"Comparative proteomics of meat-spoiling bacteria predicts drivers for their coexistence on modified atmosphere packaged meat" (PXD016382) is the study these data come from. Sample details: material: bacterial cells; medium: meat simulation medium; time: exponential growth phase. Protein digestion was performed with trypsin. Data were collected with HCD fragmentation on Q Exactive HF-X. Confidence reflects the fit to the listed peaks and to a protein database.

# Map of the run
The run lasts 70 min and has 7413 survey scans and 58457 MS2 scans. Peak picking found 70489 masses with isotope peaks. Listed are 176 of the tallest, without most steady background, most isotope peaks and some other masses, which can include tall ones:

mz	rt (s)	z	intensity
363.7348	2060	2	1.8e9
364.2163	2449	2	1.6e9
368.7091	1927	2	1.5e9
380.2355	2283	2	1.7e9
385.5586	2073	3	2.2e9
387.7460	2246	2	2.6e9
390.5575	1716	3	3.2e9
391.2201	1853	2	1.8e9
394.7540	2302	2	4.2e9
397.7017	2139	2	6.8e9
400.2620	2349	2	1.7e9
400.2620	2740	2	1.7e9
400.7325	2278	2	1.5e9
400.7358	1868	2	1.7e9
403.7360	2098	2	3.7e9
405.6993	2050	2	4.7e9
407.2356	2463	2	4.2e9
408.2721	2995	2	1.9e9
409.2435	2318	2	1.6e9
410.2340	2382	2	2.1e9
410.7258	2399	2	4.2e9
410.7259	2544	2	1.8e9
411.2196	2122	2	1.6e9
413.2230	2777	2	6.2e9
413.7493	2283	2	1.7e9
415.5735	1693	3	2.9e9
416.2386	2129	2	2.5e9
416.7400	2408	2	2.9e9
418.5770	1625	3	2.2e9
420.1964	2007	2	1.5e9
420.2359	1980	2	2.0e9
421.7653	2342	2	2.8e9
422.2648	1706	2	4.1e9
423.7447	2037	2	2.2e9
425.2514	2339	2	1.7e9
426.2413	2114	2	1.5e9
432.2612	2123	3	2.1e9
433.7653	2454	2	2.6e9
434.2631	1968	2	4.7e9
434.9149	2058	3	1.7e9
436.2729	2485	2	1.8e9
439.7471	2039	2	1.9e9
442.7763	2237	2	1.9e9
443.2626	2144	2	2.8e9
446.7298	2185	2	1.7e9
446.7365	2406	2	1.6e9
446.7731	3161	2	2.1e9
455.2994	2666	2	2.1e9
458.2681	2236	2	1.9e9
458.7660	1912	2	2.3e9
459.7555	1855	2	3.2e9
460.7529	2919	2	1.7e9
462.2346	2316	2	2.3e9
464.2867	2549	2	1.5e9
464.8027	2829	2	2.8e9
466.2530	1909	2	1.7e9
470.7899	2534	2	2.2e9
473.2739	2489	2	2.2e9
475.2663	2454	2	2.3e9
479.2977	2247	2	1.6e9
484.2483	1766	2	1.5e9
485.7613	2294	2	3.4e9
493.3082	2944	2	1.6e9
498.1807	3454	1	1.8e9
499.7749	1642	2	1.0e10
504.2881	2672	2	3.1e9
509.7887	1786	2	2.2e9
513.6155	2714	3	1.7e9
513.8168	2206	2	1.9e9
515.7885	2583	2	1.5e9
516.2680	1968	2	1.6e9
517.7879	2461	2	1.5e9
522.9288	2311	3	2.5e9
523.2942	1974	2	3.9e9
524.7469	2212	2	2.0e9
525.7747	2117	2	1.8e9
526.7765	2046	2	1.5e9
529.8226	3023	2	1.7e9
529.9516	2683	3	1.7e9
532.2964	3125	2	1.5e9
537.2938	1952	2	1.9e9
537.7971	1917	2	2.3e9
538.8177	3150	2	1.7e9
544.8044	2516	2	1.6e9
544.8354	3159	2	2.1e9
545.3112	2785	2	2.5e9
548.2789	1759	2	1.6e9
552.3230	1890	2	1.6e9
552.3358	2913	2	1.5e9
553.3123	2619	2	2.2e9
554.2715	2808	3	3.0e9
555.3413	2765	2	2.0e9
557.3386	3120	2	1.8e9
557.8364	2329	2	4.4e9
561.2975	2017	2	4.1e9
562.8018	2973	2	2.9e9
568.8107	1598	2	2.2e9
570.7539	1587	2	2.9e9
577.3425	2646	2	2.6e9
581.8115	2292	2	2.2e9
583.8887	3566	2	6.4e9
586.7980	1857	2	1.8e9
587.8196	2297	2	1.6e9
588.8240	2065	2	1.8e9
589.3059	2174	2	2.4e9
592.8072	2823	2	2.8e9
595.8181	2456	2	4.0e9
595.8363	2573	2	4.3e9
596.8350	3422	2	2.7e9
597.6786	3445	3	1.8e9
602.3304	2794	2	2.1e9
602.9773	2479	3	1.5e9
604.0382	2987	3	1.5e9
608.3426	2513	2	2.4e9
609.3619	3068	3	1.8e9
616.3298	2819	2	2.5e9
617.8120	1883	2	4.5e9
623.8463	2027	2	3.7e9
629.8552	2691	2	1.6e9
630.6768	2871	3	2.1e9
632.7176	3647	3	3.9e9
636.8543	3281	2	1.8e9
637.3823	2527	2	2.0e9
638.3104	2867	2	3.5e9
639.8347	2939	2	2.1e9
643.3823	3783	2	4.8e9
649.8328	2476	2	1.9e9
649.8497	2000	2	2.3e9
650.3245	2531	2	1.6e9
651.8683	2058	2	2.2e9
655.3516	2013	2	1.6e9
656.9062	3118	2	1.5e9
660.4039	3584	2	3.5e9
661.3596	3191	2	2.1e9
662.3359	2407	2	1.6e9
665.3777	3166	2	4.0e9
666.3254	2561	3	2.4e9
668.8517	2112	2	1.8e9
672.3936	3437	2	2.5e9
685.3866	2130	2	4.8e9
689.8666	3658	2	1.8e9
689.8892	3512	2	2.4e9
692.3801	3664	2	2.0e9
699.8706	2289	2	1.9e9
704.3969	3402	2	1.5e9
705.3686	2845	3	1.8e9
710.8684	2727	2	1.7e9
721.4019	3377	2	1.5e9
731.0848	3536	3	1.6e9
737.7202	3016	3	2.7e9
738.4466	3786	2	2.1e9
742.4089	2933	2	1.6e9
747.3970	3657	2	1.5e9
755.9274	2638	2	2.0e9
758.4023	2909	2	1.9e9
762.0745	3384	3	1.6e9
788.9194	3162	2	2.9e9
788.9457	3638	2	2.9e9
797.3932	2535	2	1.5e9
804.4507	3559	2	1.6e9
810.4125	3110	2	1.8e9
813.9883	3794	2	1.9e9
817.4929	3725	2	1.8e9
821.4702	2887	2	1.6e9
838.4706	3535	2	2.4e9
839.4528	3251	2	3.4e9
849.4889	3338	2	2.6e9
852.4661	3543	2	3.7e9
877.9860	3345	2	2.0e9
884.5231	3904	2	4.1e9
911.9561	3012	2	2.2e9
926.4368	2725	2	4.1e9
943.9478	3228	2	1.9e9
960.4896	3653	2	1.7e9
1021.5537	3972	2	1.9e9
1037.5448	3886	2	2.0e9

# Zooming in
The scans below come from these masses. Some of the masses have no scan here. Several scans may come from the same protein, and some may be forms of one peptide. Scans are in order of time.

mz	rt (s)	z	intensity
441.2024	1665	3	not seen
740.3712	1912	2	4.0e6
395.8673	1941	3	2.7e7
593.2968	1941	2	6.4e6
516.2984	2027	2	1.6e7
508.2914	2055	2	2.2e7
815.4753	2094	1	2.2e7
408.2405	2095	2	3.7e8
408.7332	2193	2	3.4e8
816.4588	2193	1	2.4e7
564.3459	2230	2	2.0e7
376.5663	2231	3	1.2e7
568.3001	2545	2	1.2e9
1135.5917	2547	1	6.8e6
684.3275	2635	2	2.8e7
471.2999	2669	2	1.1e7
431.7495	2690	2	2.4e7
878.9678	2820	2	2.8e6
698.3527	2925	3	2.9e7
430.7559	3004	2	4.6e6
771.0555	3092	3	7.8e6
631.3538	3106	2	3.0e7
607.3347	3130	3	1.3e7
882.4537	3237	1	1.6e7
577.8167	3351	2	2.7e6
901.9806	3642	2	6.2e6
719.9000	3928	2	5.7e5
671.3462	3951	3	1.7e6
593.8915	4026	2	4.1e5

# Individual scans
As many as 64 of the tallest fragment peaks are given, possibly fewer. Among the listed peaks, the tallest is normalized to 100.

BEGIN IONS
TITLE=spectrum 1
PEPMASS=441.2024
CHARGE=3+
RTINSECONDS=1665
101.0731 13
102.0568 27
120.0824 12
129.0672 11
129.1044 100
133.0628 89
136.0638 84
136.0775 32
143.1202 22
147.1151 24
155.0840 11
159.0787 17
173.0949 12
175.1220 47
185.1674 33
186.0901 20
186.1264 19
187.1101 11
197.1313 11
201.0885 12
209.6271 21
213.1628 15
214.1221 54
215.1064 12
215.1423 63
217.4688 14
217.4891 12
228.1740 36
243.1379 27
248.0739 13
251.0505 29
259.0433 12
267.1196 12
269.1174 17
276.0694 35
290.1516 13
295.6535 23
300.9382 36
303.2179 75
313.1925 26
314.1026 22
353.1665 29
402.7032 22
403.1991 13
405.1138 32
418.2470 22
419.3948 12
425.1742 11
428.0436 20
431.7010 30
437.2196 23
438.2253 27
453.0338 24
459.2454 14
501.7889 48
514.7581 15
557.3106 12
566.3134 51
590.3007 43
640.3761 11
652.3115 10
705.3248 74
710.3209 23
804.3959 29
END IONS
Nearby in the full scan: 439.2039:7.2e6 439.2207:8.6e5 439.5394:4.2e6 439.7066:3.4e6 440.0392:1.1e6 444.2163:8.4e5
Marked peaks:
| m/z | ion |
|---|---|
| 175.1220 | y1 +R |
| 303.2179 | y2 +K |
| 418.2470 | y3 +D |
| 209.6271 | y3++ |
| 590.3007 | y5 +GN(+0.98) |
| 295.6535 | y5++ |
| 705.3248 | y6 +D |
| 353.1665 | y6++ |
| 804.3959 | y7 +V |
| 402.7032 | y7++ |
| 459.2454 | y8++ +I |
| 276.0694 | b2 +DC(+57.02) |
| 405.1138 | b3 +E |
| 514.7581 | y9-H2O++ |
| 248.0739 | a2 |
| 102.0568 | Imm-E |
First choice: DC(+57.02)EIVDGN(+0.98)DKR (near certain)
Protein: Zinc metalloprotease (rseP, A0A2X0S747)

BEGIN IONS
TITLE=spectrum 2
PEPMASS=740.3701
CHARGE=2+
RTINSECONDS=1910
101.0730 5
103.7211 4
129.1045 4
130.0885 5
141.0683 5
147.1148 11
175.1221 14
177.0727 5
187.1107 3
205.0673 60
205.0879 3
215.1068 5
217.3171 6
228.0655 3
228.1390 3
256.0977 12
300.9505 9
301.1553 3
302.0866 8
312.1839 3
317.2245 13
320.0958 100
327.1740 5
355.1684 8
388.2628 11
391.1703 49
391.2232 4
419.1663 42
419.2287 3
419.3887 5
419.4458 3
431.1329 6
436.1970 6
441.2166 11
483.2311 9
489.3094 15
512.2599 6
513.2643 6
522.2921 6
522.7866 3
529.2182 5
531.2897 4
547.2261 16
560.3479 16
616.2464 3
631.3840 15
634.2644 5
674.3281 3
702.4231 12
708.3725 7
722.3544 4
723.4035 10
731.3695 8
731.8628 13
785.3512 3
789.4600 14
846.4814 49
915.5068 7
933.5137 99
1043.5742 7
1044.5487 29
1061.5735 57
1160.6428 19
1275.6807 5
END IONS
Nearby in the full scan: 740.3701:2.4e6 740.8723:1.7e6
Marked peaks:
| m/z | ion |
|---|---|
| 147.1148 | y1 +K |
| 317.2245 | y3 +GI |
| 388.2628 | y4 +A |
| 489.3094 | y5 +T |
| 560.3479 | y6 +A |
| 631.3840 | y7 +A |
| 702.4231 | y8 +A |
| 789.4600 | y9 +S |
| 846.4814 | y10 +G |
| 933.5137 | y11 +S |
| 1061.5735 | y12 +Q |
| 531.2897 | y12++ |
| 1160.6428 | y13 +V |
| 1275.6807 | y14 +D |
| 205.0673 | b2 +M(+15.99)G |
| 320.0958 | b3 +D |
| 419.1663 | b4 +V |
| 547.2261 | b5 +Q |
| 634.2644 | b6 +S |
| 129.1045 | y1-H2O |
| 130.0885 | y1-NH3 |
| 915.5068 | y11-H2O |
| 1044.5487 | y12-NH3 |
| 141.0683 | b2-CH4SO |
| 256.0977 | b3-CH4SO |
| 302.0866 | b3-H2O |
| 355.1684 | b4-CH4SO |
| 529.2182 | b5-H2O |
| 616.2464 | b6-H2O |
| 785.3512 | b9-CH4SO |
| 177.0727 | a2 |
| 391.1703 | a4 |
| 708.3725 | precursor-CH4SO++ |
| 731.3695 | precursor-H2O++ |
| 731.8628 | precursor-NH3++ |
| 187.1107 | internal DV-CO |
| 215.1068 | internal DV |
| 228.1390 | internal VQ |
| 301.1553 | internal SAAA |
| 101.0730 | Imm-Q |
First choice: M(+15.99)GDVQSGSAAATAGIK (near certain)
Protein: Zinc metalloprotease (rseP, A0A2X0S747)

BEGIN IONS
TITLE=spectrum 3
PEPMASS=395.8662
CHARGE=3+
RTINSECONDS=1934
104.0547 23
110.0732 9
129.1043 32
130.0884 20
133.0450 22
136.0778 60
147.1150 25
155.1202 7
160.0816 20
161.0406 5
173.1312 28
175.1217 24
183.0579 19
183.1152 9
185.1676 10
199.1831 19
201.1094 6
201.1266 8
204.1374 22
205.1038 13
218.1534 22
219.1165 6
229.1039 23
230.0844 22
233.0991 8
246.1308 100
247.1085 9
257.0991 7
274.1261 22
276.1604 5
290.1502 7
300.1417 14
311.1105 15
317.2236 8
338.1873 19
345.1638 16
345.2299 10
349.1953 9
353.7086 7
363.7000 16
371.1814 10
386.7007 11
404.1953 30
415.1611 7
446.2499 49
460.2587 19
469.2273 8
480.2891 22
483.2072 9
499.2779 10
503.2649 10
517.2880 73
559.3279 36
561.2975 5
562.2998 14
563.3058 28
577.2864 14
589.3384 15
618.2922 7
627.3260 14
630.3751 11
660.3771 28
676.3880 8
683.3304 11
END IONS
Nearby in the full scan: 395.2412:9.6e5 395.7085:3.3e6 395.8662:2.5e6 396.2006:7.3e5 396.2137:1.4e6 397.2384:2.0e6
Marked peaks:
| m/z | ion |
|---|---|
| 175.1217 | y1 +R |
| 290.1502 | y2 +D |
| 404.1953 | y3 +N |
| 503.2649 | y4 +V |
| 618.2922 | y5 +D |
| 201.1266 | b2 +TV |
| 338.1873 | b3 +H |
| 469.2273 | b4 +M |
| 683.3304 | b6 +VD |
| 183.1152 | b2-H2O |
| 173.1312 | a2 |
| 104.0547 | Imm-M |
| 110.0732 | Imm-H |
First choice: TVHMVDVNDR (near certain)
Protein: Class I SAM-dependent methyltransferase (CNY62_06425, A0A1D2KCY1)

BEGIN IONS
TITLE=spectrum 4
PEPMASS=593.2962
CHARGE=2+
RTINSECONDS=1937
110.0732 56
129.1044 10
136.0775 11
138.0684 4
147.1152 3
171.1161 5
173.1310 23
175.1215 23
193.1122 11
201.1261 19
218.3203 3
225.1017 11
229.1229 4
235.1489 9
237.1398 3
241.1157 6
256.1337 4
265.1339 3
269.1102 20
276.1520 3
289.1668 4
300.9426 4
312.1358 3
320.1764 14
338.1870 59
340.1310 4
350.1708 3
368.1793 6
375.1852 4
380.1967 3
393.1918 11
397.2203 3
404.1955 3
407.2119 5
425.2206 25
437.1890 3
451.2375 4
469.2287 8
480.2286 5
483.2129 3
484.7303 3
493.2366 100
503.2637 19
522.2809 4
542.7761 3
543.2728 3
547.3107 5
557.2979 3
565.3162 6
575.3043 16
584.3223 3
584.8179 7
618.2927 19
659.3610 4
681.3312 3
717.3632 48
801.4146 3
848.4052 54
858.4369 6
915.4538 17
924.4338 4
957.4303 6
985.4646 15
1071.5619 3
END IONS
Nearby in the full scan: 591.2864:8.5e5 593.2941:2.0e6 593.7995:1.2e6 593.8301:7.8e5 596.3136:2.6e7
Same neutral mass as scan 3, in a different charge state and at about the same time. Recurring here: scan 3's b2, b3, b4, y1, y3, y4 and y5.
Marked peaks:
| m/z | ion |
|---|---|
| 175.1215 | y1 +R |
| 404.1955 | y3 +ND |
| 503.2637 | y4 +V |
| 618.2927 | y5 +D |
| 717.3632 | y6 +V |
| 848.4052 | y7 +M |
| 985.4646 | y8 +H |
| 493.2366 | y8++ |
| 542.7761 | y9++ +V |
| 201.1261 | b2 +TV |
| 338.1870 | b3 +H |
| 469.2287 | b4 +M |
| 320.1764 | b3-H2O |
| 173.1310 | a2 |
| 237.1398 | internal VH |
| 241.1157 | internal HM-CO |
| 269.1102 | internal HM |
| 368.1793 | internal VHM |
| 110.0732 | Imm-H |
| 543.2728 | y9++ iso1 |
First choice: TVHMVDVNDR (near certain)
Protein: Class I SAM-dependent methyltransferase (CNY62_06425, A0A1D2KCY1)

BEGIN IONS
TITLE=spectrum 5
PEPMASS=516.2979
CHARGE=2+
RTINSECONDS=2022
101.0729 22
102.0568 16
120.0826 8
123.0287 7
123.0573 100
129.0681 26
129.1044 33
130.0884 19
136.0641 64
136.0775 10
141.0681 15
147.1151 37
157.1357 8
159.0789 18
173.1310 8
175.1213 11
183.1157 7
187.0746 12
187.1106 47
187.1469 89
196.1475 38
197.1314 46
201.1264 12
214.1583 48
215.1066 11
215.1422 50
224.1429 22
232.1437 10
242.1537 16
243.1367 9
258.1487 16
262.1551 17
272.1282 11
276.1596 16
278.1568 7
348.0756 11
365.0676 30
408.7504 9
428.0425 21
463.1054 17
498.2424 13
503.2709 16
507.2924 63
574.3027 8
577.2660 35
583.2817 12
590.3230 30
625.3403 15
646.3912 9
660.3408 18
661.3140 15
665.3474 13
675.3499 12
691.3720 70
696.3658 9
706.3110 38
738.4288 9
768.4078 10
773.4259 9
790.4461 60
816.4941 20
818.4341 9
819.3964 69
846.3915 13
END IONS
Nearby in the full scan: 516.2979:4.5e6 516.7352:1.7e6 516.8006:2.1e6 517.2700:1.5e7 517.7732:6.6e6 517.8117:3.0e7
Marked peaks:
| m/z | ion |
|---|---|
| 147.1151 | y1 +K |
| 276.1596 | y2 +E |
| 590.3230 | y5 +SNL |
| 691.3720 | y6 +T |
| 790.4461 | y7 +V |
| 242.1537 | b2 +QI |
| 129.1044 | y1-H2O |
| 130.0884 | y1-NH3 |
| 258.1487 | y2-H2O |
| 224.1429 | b2-H2O |
| 625.3403 | b6-H2O |
| 738.4288 | b7-H2O |
| 101.0729 | a1 |
| 214.1583 | a2 |
| 507.2924 | precursor-H2O++ |
| 102.0568 | Imm-E |
First choice: QIVTSNLEK (near certain)
Protein: Zinc metalloprotease (rseP, A0A2X0S747)

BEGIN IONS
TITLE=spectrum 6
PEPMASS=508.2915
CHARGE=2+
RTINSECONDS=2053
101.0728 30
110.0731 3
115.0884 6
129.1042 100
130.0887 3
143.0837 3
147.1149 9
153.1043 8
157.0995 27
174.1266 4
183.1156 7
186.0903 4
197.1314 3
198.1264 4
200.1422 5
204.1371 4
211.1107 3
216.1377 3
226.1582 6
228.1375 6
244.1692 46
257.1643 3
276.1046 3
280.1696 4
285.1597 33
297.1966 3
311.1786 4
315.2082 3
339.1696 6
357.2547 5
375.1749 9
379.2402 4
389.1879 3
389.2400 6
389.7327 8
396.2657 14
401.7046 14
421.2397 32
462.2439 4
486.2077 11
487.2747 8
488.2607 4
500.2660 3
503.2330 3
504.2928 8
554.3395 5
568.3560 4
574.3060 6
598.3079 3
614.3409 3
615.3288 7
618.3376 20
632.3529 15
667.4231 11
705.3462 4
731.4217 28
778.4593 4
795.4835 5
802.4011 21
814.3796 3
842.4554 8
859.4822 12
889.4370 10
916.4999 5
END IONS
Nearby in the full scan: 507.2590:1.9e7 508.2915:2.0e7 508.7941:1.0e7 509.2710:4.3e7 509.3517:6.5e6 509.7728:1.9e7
Marked peaks:
| m/z | ion |
|---|---|
| 147.1149 | y1 +K |
| 244.1692 | y2 +P |
| 357.2547 | y3 +I |
| 504.2928 | y4 +M(+15.99) |
| 632.3529 | y5 +Q |
| 731.4217 | y6 +V |
| 859.4822 | y7 +Q |
| 157.0995 | b2 +GV |
| 285.1597 | b3 +Q |
| 130.0887 | y1-NH3 |
| 226.1582 | y2-H2O |
| 568.3560 | y5-CH4SO |
| 615.3288 | y5-NH3 |
| 667.4231 | y6-CH4SO |
| 795.4835 | y7-CH4SO |
| 842.4554 | y7-NH3 |
| 129.1042 | a2 |
| 257.1643 | a3 |
| 200.1422 | internal VQ-CO |
| 228.1375 | internal VQ |
| 276.1046 | internal QM(+15.99) |
| 375.1749 | internal VQM(+15.99) |
| 389.1879 | internal QM(+15.99)I |
| 488.2607 | internal VQM(+15.99)I |
| 503.2330 | internal QVQM(+15.99) |
| 101.0728 | Imm-Q |
First choice: GVQVQM(+15.99)IPK (very likely)
Protein: 23S rRNA (Guanosine(2251)-2'-O)-methyltransferase RlmB (rlmB, A0A1D2KGZ7)

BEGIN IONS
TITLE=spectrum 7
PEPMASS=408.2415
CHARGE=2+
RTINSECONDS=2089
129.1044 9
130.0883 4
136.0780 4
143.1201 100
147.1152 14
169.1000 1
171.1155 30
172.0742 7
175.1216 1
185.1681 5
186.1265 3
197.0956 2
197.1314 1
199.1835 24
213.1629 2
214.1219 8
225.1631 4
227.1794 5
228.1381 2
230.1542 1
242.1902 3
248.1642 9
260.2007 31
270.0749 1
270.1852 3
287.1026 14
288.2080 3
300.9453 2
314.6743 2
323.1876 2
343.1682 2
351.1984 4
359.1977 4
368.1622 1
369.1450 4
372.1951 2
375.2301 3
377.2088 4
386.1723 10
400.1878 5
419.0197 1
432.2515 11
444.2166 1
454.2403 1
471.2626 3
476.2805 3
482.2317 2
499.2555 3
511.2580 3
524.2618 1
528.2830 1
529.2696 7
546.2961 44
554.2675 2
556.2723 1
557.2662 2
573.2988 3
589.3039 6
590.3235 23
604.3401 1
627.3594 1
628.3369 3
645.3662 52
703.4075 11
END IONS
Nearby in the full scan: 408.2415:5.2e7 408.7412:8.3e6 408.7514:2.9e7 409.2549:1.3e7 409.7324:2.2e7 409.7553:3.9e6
Marked peaks:
| m/z | ion |
|---|---|
| 147.1152 | y1 +K |
| 260.2007 | y2 +I |
| 375.2301 | y3 +D |
| 432.2515 | y4 +G |
| 546.2961 | y5 +N |
| 645.3662 | y6 +V |
| 323.1876 | y6++ |
| 171.1155 | b2 +GL |
| 270.1852 | b3 +V |
| 129.1044 | y1-H2O |
| 130.0883 | y1-NH3 |
| 528.2830 | y5-H2O |
| 529.2696 | y5-NH3 |
| 627.3594 | y6-H2O |
| 628.3369 | y6-NH3 |
| 314.6743 | y6-NH3++ |
| 143.1201 | a2 |
| 242.1902 | a3 |
| 172.0742 | internal NG |
| 185.1681 | internal LV-CO |
| 186.1265 | internal VN-CO |
| 213.1629 | internal LV |
| 214.1219 | internal VN |
| 287.1026 | internal NGD |
| 386.1723 | internal VNGD |
| 400.1878 | internal NGDI |
First choice: GLVNGDIK (near certain)
Protein: ATP-dependent 6-phosphofructokinase (pfkA, A0A1D2KC71)

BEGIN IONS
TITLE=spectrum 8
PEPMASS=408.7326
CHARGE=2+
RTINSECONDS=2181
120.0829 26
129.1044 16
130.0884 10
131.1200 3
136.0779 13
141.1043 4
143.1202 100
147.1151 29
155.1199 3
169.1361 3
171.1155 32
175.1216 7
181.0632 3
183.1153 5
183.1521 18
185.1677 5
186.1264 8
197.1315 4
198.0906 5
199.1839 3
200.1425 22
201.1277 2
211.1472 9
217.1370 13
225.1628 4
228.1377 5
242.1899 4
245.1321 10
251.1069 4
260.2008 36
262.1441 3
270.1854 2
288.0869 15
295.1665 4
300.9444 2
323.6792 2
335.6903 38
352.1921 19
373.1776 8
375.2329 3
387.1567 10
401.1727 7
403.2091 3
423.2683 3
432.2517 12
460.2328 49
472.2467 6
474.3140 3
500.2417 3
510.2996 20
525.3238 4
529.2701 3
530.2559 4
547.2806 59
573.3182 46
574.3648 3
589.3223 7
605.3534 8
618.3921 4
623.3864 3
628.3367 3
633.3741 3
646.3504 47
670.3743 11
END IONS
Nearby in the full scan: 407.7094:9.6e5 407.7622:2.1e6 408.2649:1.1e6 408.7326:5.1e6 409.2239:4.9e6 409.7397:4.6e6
Against scan 7, this peptide measures about 0.98 Da heavier. Shared peaks include scan 7's b2, b3, y1, y2, y3 and y4. Shifted by that mass, divided by the ion's charge: scan 7's y5 to 547.2806, y6 to 646.3504, y6++ to 323.6792.
Marked peaks:
| m/z | ion |
|---|---|
| 147.1151 | y1 +K |
| 260.2008 | y2 +I |
| 375.2329 | y3 +D |
| 432.2517 | y4 +G |
| 547.2806 | y5 +N(+0.98) |
| 646.3504 | y6 +V |
| 323.6792 | y6++ |
| 171.1155 | b2 +GL |
| 270.1854 | b3 +V |
| 129.1044 | y1-H2O |
| 130.0884 | y1-NH3 |
| 529.2701 | y5-H2O |
| 530.2559 | y5-NH3 |
| 628.3367 | y6-H2O |
| 143.1202 | a2 |
| 242.1899 | a3 |
| 288.0869 | internal N(+0.98)GD |
| 387.1567 | internal VN(+0.98)GD |
| 401.1727 | internal N(+0.98)GDI |
First choice: GLVN(+0.98)GDIK (near certain)
Protein: ATP-dependent 6-phosphofructokinase (pfkA, A0A1D2KC71)

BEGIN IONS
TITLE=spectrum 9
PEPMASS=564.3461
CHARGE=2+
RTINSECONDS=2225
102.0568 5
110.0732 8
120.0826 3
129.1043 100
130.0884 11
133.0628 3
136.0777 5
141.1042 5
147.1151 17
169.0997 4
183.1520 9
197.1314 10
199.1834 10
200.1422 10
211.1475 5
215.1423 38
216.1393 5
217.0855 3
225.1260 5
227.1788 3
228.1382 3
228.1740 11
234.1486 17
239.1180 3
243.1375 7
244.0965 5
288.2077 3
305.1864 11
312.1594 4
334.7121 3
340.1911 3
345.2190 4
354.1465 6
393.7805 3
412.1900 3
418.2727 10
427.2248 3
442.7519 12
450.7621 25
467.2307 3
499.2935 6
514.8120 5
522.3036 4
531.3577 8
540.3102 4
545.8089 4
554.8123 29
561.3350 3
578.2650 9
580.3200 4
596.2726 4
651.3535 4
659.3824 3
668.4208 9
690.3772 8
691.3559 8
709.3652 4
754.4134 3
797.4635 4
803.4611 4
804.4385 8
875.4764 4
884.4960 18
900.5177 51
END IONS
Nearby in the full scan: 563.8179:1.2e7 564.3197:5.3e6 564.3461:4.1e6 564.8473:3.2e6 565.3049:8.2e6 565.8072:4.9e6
Marked peaks:
| m/z | ion |
|---|---|
| 147.1151 | y1 +K |
| 561.3350 | y5 |
| 690.3772 | y6 +E |
| 803.4611 | y7 +I |
| 900.5177 | y8 +P |
| 450.7621 | y8++ |
| 514.8120 | y9++ +K |
| 228.1740 | b2 +VK |
| 129.1043 | y1-H2O |
| 130.0884 | y1-NH3 |
| 211.1475 | b2-NH3 |
| 340.1911 | internal PIE |
| 427.2248 | internal PIES |
| 540.3102 | internal PIESI |
| 102.0568 | Imm-E |
First choice: VKPIESIVDK (near certain)
Protein: GTP diphosphokinase (relP, A0A1D2LK92)

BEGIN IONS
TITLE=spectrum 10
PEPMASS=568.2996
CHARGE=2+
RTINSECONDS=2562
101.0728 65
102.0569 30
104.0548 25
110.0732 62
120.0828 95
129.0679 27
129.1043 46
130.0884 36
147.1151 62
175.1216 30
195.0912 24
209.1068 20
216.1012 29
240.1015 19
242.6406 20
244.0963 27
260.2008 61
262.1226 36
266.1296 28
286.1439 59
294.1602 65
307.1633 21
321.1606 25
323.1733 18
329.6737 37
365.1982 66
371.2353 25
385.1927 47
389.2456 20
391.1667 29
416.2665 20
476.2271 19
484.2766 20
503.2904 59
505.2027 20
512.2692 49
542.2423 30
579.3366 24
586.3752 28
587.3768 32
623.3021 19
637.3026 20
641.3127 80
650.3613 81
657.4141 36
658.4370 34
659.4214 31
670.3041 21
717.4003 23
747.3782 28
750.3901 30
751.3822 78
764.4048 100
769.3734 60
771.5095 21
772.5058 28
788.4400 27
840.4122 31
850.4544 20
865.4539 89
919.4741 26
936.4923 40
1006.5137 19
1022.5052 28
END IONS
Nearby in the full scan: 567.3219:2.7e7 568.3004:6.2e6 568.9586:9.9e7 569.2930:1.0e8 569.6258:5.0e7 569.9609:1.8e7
Marked peaks:
| m/z | ion |
|---|---|
| 175.1216 | y1 +R |
| 416.2665 | y3 +IQ |
| 579.3366 | y4 +Y |
| 751.3822 | y6 +GD |
| 850.4544 | y7 +V |
| 1022.5052 | y9 +GD |
| 286.1439 | b3 +LGD |
| 101.0728 | Imm-Q |
First choice: LGDVGDYIQR (very likely)
Protein: ATP-dependent 6-phosphofructokinase (pfkA, A0A1D2KC71)
Another precursor seems to contribute: VGHAFEQATNFNELK, charge 3, m/z 568.96; its peaks: y1 147.1151, y2 260.2008, b3 294.1602, b4 365.1982, y3 389.2456, y4 503.2904, b5 512.2692, b6 641.3127, y5 650.3613, y6 764.4048, b7 769.3734, b8 840.4122, y7 865.4539, y8 936.4923

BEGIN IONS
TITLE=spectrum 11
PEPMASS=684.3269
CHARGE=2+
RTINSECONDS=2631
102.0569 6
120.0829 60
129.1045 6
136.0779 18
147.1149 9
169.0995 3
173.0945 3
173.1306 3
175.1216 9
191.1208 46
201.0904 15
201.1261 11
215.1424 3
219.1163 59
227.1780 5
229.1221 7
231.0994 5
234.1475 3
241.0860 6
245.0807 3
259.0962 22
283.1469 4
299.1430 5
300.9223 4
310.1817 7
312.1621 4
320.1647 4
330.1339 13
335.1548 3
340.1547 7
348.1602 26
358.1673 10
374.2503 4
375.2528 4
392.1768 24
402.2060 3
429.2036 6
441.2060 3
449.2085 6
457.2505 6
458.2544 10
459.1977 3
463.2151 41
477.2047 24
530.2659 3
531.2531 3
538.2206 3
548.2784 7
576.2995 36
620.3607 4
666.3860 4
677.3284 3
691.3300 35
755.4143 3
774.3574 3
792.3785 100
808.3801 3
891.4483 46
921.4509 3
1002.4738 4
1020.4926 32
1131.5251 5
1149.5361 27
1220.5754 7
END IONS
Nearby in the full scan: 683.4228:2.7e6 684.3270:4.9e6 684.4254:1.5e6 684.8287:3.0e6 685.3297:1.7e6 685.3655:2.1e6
Marked peaks:
| m/z | ion |
|---|---|
| 175.1216 | y1 +R |
| 335.1548 | y2 +C(+57.02) |
| 392.1768 | y3 +G |
| 463.2151 | y4 +A |
| 576.2995 | y5 +I |
| 691.3300 | y6 +D |
| 792.3785 | y7 +T |
| 891.4483 | y8 +V |
| 1020.4926 | y9 +E |
| 1149.5361 | y10 +E |
| 1220.5754 | y11 +A |
| 219.1163 | b2 +FA |
| 348.1602 | b3 +E |
| 477.2047 | b4 +E |
| 677.3284 | b6 +VT |
| 1002.4738 | y9-H2O |
| 1131.5251 | y10-H2O |
| 459.1977 | b4-H2O |
| 191.1208 | a2 |
| 320.1647 | a3 |
| 449.2085 | a4 |
| 173.0945 | internal AE-CO |
| 173.1306 | internal VT-CO |
| 201.0904 | internal AE |
| 201.1261 | internal VT |
| 229.1221 | internal EV |
| 231.0994 | internal EE-CO |
| 241.0860 | internal EE-H2O |
| 259.0962 | internal EE |
| 330.1339 | internal AEE |
| 340.1547 | internal EEV-H2O |
| 358.1673 | internal EEV |
| 429.2036 | internal AEEV |
| 102.0569 | Imm-E |
| 120.0829 | Imm-F |
First choice: FAEEVTDIAGC(+57.02)R (near certain)
Protein: GTP diphosphokinase (relP, A0A1D2LK92)

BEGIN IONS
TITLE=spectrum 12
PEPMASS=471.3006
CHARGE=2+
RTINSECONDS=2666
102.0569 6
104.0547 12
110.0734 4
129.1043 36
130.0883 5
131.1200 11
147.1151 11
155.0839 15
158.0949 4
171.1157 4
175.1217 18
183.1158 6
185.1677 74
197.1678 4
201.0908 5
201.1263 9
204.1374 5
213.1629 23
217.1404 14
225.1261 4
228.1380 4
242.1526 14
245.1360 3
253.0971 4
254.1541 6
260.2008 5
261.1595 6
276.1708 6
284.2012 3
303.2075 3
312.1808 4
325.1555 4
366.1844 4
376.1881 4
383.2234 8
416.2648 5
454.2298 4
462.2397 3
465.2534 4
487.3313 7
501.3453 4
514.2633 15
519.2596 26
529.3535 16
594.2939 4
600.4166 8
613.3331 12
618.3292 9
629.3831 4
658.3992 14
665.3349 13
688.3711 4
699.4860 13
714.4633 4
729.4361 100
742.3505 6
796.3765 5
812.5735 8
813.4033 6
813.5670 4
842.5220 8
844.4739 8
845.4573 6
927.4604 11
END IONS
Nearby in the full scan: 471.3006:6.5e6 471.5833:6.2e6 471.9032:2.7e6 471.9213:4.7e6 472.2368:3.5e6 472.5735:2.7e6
Marked peaks:
| m/z | ion |
|---|---|
| 175.1217 | y1 +R |
| 416.2648 | y3 +QI |
| 529.3535 | y4 +I |
| 658.3992 | y5 +E |
| 729.4361 | y6 +A |
| 842.5220 | y7 +I |
| 213.1629 | b2 +VI |
| 284.2012 | b3 +A |
| 158.0949 | y1-NH3 |
| 185.1677 | a2 |
| 102.0569 | Imm-E |
First choice: VIAEIQIR (near certain)
Protein: GTP diphosphokinase (relP, A0A1D2LK92)
Another precursor seems to contribute: HDIVEAMVGGETR, charge 3, m/z 471.90; its peaks: b2 253.0971, y2 276.1708, b3 366.1844, y4 462.2397, b4 465.2534, y5 519.2596, b5 594.2939, y6 618.3292, b6 665.3349, b7 796.3765

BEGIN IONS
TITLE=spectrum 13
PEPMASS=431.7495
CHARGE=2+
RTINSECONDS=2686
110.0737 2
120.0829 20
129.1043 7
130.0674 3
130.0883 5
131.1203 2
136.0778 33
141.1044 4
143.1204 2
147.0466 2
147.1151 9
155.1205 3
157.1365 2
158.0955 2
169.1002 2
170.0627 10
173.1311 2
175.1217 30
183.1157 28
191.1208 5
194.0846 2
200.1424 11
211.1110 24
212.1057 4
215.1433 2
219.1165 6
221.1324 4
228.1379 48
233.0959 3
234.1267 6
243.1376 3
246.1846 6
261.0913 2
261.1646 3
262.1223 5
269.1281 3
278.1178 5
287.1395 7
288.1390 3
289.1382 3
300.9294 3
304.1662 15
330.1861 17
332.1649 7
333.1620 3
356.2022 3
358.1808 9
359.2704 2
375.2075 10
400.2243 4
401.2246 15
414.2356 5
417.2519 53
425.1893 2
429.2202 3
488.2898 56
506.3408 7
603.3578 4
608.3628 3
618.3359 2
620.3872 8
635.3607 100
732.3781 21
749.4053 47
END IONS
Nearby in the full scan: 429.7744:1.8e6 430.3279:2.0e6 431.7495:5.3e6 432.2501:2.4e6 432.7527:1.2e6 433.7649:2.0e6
Marked peaks:
| m/z | ion |
|---|---|
| 175.1217 | y1 +R |
| 304.1662 | y2 +E |
| 417.2519 | y3 +I |
| 488.2898 | y4 +A |
| 635.3607 | y5 +F |
| 749.4053 | y6 +N |
| 228.1379 | b2 +LN |
| 375.2075 | b3 +F |
| 158.0955 | y1-NH3 |
| 287.1395 | y2-NH3 |
| 400.2243 | y3-NH3 |
| 618.3359 | y5-NH3 |
| 732.3781 | y6-NH3 |
| 211.1110 | b2-NH3 |
| 358.1808 | b3-NH3 |
| 429.2202 | b4-NH3 |
| 200.1424 | a2 |
| 191.1208 | internal FA-CO |
| 215.1433 | internal IE-CO |
| 219.1165 | internal FA |
| 234.1267 | internal NF-CO |
| 243.1376 | internal IE |
| 262.1223 | internal NF |
| 333.1620 | internal NFA |
| 120.0829 | Imm-F |
First choice: LNFAIER (very likely)
Protein: Zinc metalloprotease (rseP, A0A2X0S747)

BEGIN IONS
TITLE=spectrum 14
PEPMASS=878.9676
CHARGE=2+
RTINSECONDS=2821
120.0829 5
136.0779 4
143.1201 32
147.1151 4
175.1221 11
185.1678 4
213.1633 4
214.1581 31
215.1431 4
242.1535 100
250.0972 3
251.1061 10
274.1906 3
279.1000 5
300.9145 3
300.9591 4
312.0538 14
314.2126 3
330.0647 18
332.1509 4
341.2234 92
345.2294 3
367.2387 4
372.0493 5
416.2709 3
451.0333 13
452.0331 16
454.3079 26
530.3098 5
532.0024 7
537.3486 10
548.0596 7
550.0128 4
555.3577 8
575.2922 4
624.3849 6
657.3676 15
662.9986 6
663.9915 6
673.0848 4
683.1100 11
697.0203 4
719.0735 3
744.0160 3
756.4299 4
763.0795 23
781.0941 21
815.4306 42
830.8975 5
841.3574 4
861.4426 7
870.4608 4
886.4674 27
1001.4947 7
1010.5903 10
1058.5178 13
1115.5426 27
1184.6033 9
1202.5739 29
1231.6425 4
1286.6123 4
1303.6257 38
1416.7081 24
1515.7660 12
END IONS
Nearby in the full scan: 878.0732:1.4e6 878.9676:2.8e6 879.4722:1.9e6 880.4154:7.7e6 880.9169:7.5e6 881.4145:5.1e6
Marked peaks:
| m/z | ion |
|---|---|
| 175.1221 | y1 +R |
| 274.1906 | y2 +V |
| 345.2294 | y3 +A |
| 416.2709 | y4 +A |
| 530.3098 | y5 +N |
| 815.4306 | y8 +PGM |
| 886.4674 | y9 +A |
| 1001.4947 | y10 +D |
| 1058.5178 | y11 +G |
| 1115.5426 | y12 +G |
| 1202.5739 | y13 +S |
| 1303.6257 | y14 +T |
| 1416.7081 | y15 +L |
| 1515.7660 | y16 +V |
| 242.1535 | b2 +(+57.02)-IA |
| 341.2234 | b3 +V |
| 454.3079 | b4 +L |
| 555.3577 | b5 +T |
| 756.4299 | b8 +SGG |
| 537.3486 | b5-H2O |
| 624.3849 | b6-H2O |
| 143.1201 | a1 |
| 214.1581 | a2 |
| 870.4608 | precursor-NH3++ |
| 185.1678 | internal VL-CO |
| 213.1633 | internal VL |
| 215.1431 | internal LT |
| 314.2126 | internal VLT |
First choice: (+57.02)-IAVLTSGGDAPGMNAAVR (likely)
Protein: ATP-dependent 6-phosphofructokinase (pfkA, A0A1D2KC71), if the peptide is right

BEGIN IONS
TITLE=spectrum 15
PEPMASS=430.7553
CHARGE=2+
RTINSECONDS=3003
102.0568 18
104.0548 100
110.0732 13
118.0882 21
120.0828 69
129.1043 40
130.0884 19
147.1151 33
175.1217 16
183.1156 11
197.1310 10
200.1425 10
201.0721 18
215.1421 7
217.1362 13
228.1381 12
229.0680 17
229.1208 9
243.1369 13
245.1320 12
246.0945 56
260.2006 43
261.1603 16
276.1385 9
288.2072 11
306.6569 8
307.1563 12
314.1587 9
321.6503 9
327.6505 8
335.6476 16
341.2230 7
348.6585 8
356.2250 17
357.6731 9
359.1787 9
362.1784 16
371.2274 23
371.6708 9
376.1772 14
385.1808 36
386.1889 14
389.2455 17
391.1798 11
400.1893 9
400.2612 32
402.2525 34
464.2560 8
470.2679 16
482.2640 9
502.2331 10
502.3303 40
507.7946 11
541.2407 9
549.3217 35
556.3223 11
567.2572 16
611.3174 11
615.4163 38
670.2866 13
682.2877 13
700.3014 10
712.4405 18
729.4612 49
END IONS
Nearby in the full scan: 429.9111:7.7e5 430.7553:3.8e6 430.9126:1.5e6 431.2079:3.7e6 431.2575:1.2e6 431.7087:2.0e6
Marked peaks:
| m/z | ion |
|---|---|
| 147.1151 | y1 +K |
| 260.2006 | y2 +L |
| 389.2455 | y3 +E |
| 502.3303 | y4 +L |
| 615.4163 | y5 +L |
| 729.4612 | y6 +N |
| 246.0945 | b2 +MN |
| 359.1787 | b3 +L |
| 129.1043 | y1-H2O |
| 130.0884 | y1-NH3 |
| 712.4405 | y6-NH3 |
| 356.2250 | y6-H2O++ |
| 229.0680 | b2-NH3 |
| 341.2230 | internal NLL |
| 470.2679 | internal NLLE |
| 102.0568 | Imm-E |
| 104.0548 | Imm-M |
First choice: MNLLELK (very likely) / MNILEIK (long shot)
These differ only by I and L, which have the same mass.
Protein: Putative hemin import ATP-binding protein HrtA (RAK27_12800, A0AAW9K4P1, Carnobacterium maltaromaticum)

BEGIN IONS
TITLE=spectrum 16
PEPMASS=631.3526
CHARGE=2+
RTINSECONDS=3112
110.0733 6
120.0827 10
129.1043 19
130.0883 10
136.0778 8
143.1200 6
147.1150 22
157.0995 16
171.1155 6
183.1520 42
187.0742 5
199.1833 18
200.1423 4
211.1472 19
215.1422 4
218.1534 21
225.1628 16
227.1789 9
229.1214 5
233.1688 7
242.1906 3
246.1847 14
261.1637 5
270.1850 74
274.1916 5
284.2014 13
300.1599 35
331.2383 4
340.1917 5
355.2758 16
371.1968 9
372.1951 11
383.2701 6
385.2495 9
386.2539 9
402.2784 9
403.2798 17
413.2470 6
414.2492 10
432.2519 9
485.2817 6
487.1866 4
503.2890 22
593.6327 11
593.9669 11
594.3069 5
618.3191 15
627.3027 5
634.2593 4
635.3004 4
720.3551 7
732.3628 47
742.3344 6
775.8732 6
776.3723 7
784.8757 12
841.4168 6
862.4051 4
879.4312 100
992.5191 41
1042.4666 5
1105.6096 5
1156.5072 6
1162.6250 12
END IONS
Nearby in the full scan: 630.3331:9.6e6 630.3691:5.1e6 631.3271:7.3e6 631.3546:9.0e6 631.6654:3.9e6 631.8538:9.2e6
Marked peaks:
| m/z | ion |
|---|---|
| 147.1150 | y1 +K |
| 246.1847 | y2 +V |
| 432.2519 | y4 +GE |
| 503.2890 | y5 +A |
| 618.3191 | y6 +D |
| 732.3628 | y7 +N |
| 879.4312 | y8 +F |
| 992.5191 | y9 +L |
| 1105.6096 | y10 +L |
| 1162.6250 | y11 +G |
| 157.0995 | b2 +VG |
| 270.1850 | b3 +L |
| 383.2701 | b4 +L |
| 130.0883 | y1-NH3 |
| 485.2817 | y5-H2O |
| 862.4051 | y8-NH3 |
| 129.1043 | a2 |
| 242.1906 | a3 |
| 355.2758 | a4 |
| 143.1200 | internal GL-CO |
| 171.1155 | internal GL |
| 187.0742 | internal DA |
| 199.1833 | internal LL-CO |
| 227.1789 | internal LL |
| 229.1214 | internal EV |
| 233.1688 | internal LF-CO |
| 261.1637 | internal LF |
| 284.2014 | internal GLL |
| 120.0827 | Imm-F |
First choice: VGLLFNDAGEVK (near certain)
Protein: Zinc metalloprotease (rseP, A0A2X0S747)

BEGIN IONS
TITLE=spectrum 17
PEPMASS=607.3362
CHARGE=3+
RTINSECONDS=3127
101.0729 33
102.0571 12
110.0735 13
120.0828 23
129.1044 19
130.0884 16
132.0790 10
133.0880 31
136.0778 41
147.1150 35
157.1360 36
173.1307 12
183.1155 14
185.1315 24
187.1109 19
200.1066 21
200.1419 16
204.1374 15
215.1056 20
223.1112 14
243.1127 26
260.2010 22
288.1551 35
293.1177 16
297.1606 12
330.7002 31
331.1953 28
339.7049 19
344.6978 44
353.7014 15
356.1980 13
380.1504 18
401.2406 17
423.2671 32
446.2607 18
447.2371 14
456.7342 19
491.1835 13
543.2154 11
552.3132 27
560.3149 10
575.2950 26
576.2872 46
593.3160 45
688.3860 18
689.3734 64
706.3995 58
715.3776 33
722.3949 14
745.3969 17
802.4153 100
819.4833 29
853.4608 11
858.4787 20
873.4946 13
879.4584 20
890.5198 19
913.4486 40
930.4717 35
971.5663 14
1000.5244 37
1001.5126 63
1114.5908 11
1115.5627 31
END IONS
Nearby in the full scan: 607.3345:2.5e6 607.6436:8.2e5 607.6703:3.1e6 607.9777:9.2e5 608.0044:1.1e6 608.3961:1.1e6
Marked peaks:
| m/z | ion |
|---|---|
| 147.1150 | y1 +K |
| 260.2010 | y2 +L |
| 423.2671 | y3 +Y |
| 552.3132 | y4 +E |
| 715.3776 | y5 +Y |
| 802.4153 | y6 +S |
| 930.4717 | y7 +Q |
| 1001.5126 | y8 +A |
| 1114.5908 | y9 +L |
| 593.3160 | b5 |
| 297.1606 | b5++ |
| 706.3995 | b6 +I |
| 353.7014 | b6++ |
| 819.4833 | b7 +L |
| 890.5198 | b8 +A |
| 129.1044 | y1-H2O |
| 130.0884 | y1-NH3 |
| 913.4486 | y7-NH3 |
| 456.7342 | y7-H2O++ |
| 446.2607 | b4-H2O |
| 447.2371 | b4-NH3 |
| 575.2950 | b5-H2O |
| 576.2872 | b5-NH3 |
| 288.1551 | b5-H2O++ |
| 688.3860 | b6-H2O |
| 689.3734 | b6-NH3 |
| 344.6978 | b6-H2O++ |
| 401.2406 | b7-H2O++ |
| 873.4946 | b8-NH3 |
| 101.0729 | a1 |
| 200.1419 | a2 |
| 157.1360 | internal LA-CO |
| 185.1315 | internal LA |
| 200.1066 | internal AQ |
| 293.1177 | internal YE |
| 380.1504 | internal SYE |
| 543.2154 | internal SYEY |
| 102.0571 | Imm-E |
| 110.0735 | Imm-H |
| 136.0778 | Imm-Y |
First choice: QVVHEILAQSYEYLK (near certain)
Protein: Class I SAM-dependent methyltransferase (CNY62_06425, A0A1D2KCY1)

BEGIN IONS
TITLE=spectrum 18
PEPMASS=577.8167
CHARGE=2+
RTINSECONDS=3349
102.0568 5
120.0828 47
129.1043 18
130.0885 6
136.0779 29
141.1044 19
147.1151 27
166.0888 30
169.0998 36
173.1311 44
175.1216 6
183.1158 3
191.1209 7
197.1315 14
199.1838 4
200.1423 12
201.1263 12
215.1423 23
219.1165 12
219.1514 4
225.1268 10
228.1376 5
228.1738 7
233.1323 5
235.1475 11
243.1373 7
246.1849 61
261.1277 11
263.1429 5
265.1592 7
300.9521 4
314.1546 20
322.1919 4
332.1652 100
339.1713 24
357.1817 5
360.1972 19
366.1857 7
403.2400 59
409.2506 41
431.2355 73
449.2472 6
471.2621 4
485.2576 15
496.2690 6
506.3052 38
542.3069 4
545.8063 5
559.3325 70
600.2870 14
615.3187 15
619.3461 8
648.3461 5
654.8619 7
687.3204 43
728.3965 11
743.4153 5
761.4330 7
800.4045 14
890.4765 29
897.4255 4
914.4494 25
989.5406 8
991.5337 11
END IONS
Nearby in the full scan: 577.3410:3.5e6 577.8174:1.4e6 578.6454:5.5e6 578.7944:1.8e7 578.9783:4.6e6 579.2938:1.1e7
Marked peaks:
| m/z | ion |
|---|---|
| 166.0888 | y1 +F |
| 265.1592 | y2 +V |
| 648.3461 | b6 |
| 761.4330 | b7 +L |
| 890.4765 | b8 +E |
| 989.5406 | b9 +V |
| 169.0998 | b2-NH3 |
| 743.4153 | b7-H2O |
| 102.0568 | Imm-E |
| 120.0828 | Imm-F |
| 136.0779 | Imm-Y |
First choice: KGIYEGLEVF (toss-up)
Protein: ATP-dependent 6-phosphofructokinase (pfkA, A0A1D2KC71), if the peptide is right

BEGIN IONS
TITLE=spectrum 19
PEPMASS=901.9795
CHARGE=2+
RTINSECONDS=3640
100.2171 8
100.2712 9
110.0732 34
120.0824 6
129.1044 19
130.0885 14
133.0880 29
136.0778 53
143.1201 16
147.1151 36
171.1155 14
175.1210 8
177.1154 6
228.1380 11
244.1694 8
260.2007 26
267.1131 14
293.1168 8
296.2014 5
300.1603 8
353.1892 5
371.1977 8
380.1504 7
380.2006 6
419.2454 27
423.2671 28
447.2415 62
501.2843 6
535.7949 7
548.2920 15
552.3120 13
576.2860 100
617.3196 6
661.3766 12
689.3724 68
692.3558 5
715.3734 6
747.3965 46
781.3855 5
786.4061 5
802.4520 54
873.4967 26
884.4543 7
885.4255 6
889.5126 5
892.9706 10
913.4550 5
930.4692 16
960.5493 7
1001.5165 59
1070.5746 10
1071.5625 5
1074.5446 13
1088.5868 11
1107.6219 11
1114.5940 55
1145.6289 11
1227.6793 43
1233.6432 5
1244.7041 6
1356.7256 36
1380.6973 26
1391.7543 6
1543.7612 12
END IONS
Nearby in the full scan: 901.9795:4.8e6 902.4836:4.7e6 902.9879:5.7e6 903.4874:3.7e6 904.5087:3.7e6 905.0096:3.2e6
Compared with scan 17, the neutral mass is about 17.04 Da lighter. Recurring here: that scan's y1, y2, y3, y4, y5, y7, y8 and y9. Moved by the same mass: scan 17's b5 to 576.2860, b6 to 689.3724, b7 to 802.4520, b8 to 873.4967.
Marked peaks:
| m/z | ion |
|---|---|
| 147.1151 | y1 +K |
| 260.2007 | y2 +L |
| 423.2671 | y3 +Y |
| 552.3120 | y4 +E |
| 715.3734 | y5 +Y |
| 930.4692 | y7 +QS |
| 1001.5165 | y8 +A |
| 1114.5940 | y9 +L |
| 1227.6793 | y10 +I |
| 1356.7256 | y11 +E |
| 747.3965 | y12++ +H |
| 447.2415 | b4 |
| 576.2860 | b5 +E |
| 689.3724 | b6 +I |
| 802.4520 | b7 +L |
| 873.4967 | b8 +A |
| 501.2843 | b9++ +Q |
| 1088.5868 | b10 +S |
| 1380.6973 | b12 +YE |
| 1543.7612 | b13 +Y |
| 129.1044 | y1-H2O |
| 130.0885 | y1-NH3 |
| 1070.5746 | b10-H2O |
| 1071.5625 | b10-NH3 |
| 535.7949 | b10-H2O++ |
| 1233.6432 | b11-H2O |
| 617.3196 | b11-H2O++ |
| 419.2454 | a4 |
| 548.2920 | a5 |
| 661.3766 | a6 |
| 892.9706 | precursor-H2O++ |
| 267.1131 | internal HE |
| 293.1168 | internal YE |
| 380.1504 | internal SYE |
| 380.2006 | internal HEI |
| 110.0732 | Imm-H |
| 136.0778 | Imm-Y |
First choice: (-17.03)-QVVHEILAQSYEYLK (very likely)
Protein: Class I SAM-dependent methyltransferase (CNY62_06425, A0A1D2KCY1)

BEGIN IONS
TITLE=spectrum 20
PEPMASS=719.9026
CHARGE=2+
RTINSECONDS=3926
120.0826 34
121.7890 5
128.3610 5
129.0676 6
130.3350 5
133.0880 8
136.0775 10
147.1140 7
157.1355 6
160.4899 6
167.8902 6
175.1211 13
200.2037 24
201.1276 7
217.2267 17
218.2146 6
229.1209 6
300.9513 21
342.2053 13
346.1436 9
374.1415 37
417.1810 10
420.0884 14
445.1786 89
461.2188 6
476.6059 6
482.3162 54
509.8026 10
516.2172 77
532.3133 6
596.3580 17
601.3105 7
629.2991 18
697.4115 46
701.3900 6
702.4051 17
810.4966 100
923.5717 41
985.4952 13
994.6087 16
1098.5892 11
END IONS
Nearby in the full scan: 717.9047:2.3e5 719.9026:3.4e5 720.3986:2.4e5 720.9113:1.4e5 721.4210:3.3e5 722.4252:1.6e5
Marked peaks:
| m/z | ion |
|---|---|
| 175.1211 | y1 +R |
| 482.3162 | y4 +PPI |
| 596.3580 | y5 +N |
| 697.4115 | y6 +T |
| 810.4966 | y7 +L |
| 923.5717 | y8 +I |
| 994.6087 | y9 +A |
| 374.1415 | b3 +(-17.03)-QDF |
| 445.1786 | b4 +A |
| 516.2172 | b5 +A |
| 629.2991 | b6 +I |
| 346.1436 | a3 |
| 417.1810 | a4 |
| 601.3105 | a6 |
| 120.0826 | Imm-F |
First choice: (-17.03)-QDFAAILTNPPIR (near certain)
Protein: Class I SAM-dependent methyltransferase (CNY62_06425, A0A1D2KCY1)

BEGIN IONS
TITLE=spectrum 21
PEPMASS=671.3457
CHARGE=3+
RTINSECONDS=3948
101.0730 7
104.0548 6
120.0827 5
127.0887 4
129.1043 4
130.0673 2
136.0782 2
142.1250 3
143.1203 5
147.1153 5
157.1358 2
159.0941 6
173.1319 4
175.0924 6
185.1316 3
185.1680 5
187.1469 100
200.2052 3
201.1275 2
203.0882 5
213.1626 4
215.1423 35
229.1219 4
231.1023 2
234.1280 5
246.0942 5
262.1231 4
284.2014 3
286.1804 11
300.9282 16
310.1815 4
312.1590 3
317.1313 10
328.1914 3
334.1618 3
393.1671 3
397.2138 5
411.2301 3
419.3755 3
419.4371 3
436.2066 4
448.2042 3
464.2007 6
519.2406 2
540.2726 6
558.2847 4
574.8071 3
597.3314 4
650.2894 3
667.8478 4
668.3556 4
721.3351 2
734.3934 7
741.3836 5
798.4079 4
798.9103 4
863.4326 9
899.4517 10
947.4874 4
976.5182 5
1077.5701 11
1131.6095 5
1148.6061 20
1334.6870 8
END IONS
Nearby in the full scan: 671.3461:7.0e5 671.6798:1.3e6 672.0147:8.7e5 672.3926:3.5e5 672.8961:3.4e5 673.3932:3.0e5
Marked peaks:
| m/z | ion |
|---|---|
| 147.1153 | y1 +K |
| 310.1815 | y2 +Y |
| 397.2138 | y3 +S |
| 597.3314 | y5 +SL |
| 734.3934 | y6 +H |
| 863.4326 | y7 +E |
| 976.5182 | y8 +I |
| 1077.5701 | y9 +T |
| 1148.6061 | y10 +A |
| 574.8071 | y10++ |
| 1334.6870 | y11 +W |
| 667.8478 | y11++ |
| 741.3836 | y12++ +F |
| 798.4079 | y13++ +N |
| 899.4517 | y15++ +AM |
| 215.1423 | b2 +TL |
| 286.1804 | b3 +A |
| 129.1043 | y1-H2O |
| 947.4874 | y16-NH3++ |
| 187.1469 | a2 |
| 157.1358 | internal LA-CO |
| 173.1319 | internal SL-CO |
| 175.0924 | internal AM-CO |
| 185.1316 | internal LA |
| 201.1275 | internal SL |
| 203.0882 | internal AM |
| 234.1280 | internal NF-CO |
| 246.0942 | internal MN |
| 262.1231 | internal NF |
| 317.1313 | internal AMN |
| 334.1618 | internal FW |
| 448.2042 | internal NFW |
| 464.2007 | internal AMNF |
| 519.2406 | internal NFWA |
| 104.0548 | Imm-M |
| 120.0827 | Imm-F |
| 136.0782 | Imm-Y |
| 159.0941 | Imm-W |
| 668.3556 | y11++ iso1 |
| 798.9103 | y13++ iso1 |
First choice: TLAMNFWATIEHSLSYK (near certain)
Protein: GTP diphosphokinase (relP, A0A1D2LK92)

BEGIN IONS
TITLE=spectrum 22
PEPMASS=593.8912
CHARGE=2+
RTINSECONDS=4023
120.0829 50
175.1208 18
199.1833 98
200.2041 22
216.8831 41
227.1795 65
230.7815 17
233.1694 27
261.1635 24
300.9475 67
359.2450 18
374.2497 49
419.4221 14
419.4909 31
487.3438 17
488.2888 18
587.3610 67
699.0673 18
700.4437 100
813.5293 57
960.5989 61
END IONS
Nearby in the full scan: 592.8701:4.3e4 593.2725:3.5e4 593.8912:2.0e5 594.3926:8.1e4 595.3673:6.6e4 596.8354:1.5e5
Marked peaks:
| m/z | ion |
|---|---|
| 175.1208 | y1 +R |
| 359.2450 | y3 +AI |
| 488.2888 | y4 +E |
| 587.3610 | y5 +V |
| 700.4437 | y6 +I |
| 813.5293 | y7 +L |
| 960.5989 | y8 +F |
| 227.1795 | b2 +LL |
| 374.2497 | b3 +F |
| 199.1833 | a2 |
| 233.1694 | internal LF-CO |
| 261.1635 | internal LF |
| 120.0829 | Imm-F |
First choice: LLFLIVEAIR (near certain)
Protein: Zinc metalloprotease (rseP, A0A2X0S747)

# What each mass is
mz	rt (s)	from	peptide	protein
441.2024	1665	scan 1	DC(+57.02)EIVDGN(+0.98)DKR	rseP
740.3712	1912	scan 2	M(+15.99)GDVQSGSAAATAGIK	rseP
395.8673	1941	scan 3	TVHMVDVNDR	Class I SAM-dependent methyltransferase (A0A1D2KCY1)
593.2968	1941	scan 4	TVHMVDVNDR	Class I SAM-dependent methyltransferase (A0A1D2KCY1)
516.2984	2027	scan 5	QIVTSNLEK	rseP
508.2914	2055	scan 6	GVQVQM(+15.99)IPK	rlmB
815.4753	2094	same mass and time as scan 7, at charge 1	GLVNGDIK	pfkA
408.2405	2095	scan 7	GLVNGDIK	pfkA
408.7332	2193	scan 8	GLVN(+0.98)GDIK	pfkA
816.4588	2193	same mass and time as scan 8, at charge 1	GLVN(+0.98)GDIK	pfkA
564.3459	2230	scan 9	VKPIESIVDK	relP
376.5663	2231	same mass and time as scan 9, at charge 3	VKPIESIVDK	relP
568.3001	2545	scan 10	LGDVGDYIQR	pfkA
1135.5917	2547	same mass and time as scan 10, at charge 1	LGDVGDYIQR	pfkA
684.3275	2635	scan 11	FAEEVTDIAGC(+57.02)R	relP
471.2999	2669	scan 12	VIAEIQIR	relP
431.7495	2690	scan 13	LNFAIER	rseP
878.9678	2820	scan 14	(+57.02)-IAVLTSGGDAPGMNAAVR (uncertain)	pfkA, if the peptide is right
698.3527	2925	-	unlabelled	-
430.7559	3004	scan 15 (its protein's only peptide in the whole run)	MNLLELK	Putative hemin import ATP-binding protein HrtA (A0AAW9K4P1) (rests on one peptide)
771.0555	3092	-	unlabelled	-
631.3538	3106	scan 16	VGLLFNDAGEVK	rseP
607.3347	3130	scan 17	QVVHEILAQSYEYLK	Class I SAM-dependent methyltransferase (A0A1D2KCY1)
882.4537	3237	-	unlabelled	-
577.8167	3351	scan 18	KGIYEGLEVF (uncertain)	pfkA, if the peptide is right
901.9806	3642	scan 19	(-17.03)-QVVHEILAQSYEYLK	Class I SAM-dependent methyltransferase (A0A1D2KCY1)
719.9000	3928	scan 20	(-17.03)-QDFAAILTNPPIR	Class I SAM-dependent methyltransferase (A0A1D2KCY1)
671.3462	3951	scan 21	TLAMNFWATIEHSLSYK	relP
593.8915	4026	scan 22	LLFLIVEAIR	rseP

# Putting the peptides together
- Scans 1, 2, 5, 13, 16 and 22: 6 peptides of Zinc metalloprotease (rseP, A0A2X0S747). These scans cover residues 83-103, 143-153, 206-221, 252-258 and 375-384 of its 422 residues.
- Scans 3, 4, 17, 19 and 20: 3 peptides of Class I SAM-dependent methyltransferase (CNY62_06425, A0A1D2KCY1). These scans cover residues 84-93, 124-136 and 140-154 of its 200 residues.
- Scans 7, 8 and 10: 2 peptides of ATP-dependent 6-phosphofructokinase (pfkA, A0A1D2KC71). These scans cover residues 43-50 and 54-63 of its 319 residues. Scans 14 and 18 may belong here too.
- Scans 9, 11, 12 and 21: 4 peptides of GTP diphosphokinase (relP, A0A1D2LK92). These scans cover residues 45-54, 65-76 and 135-159 of its 216 residues.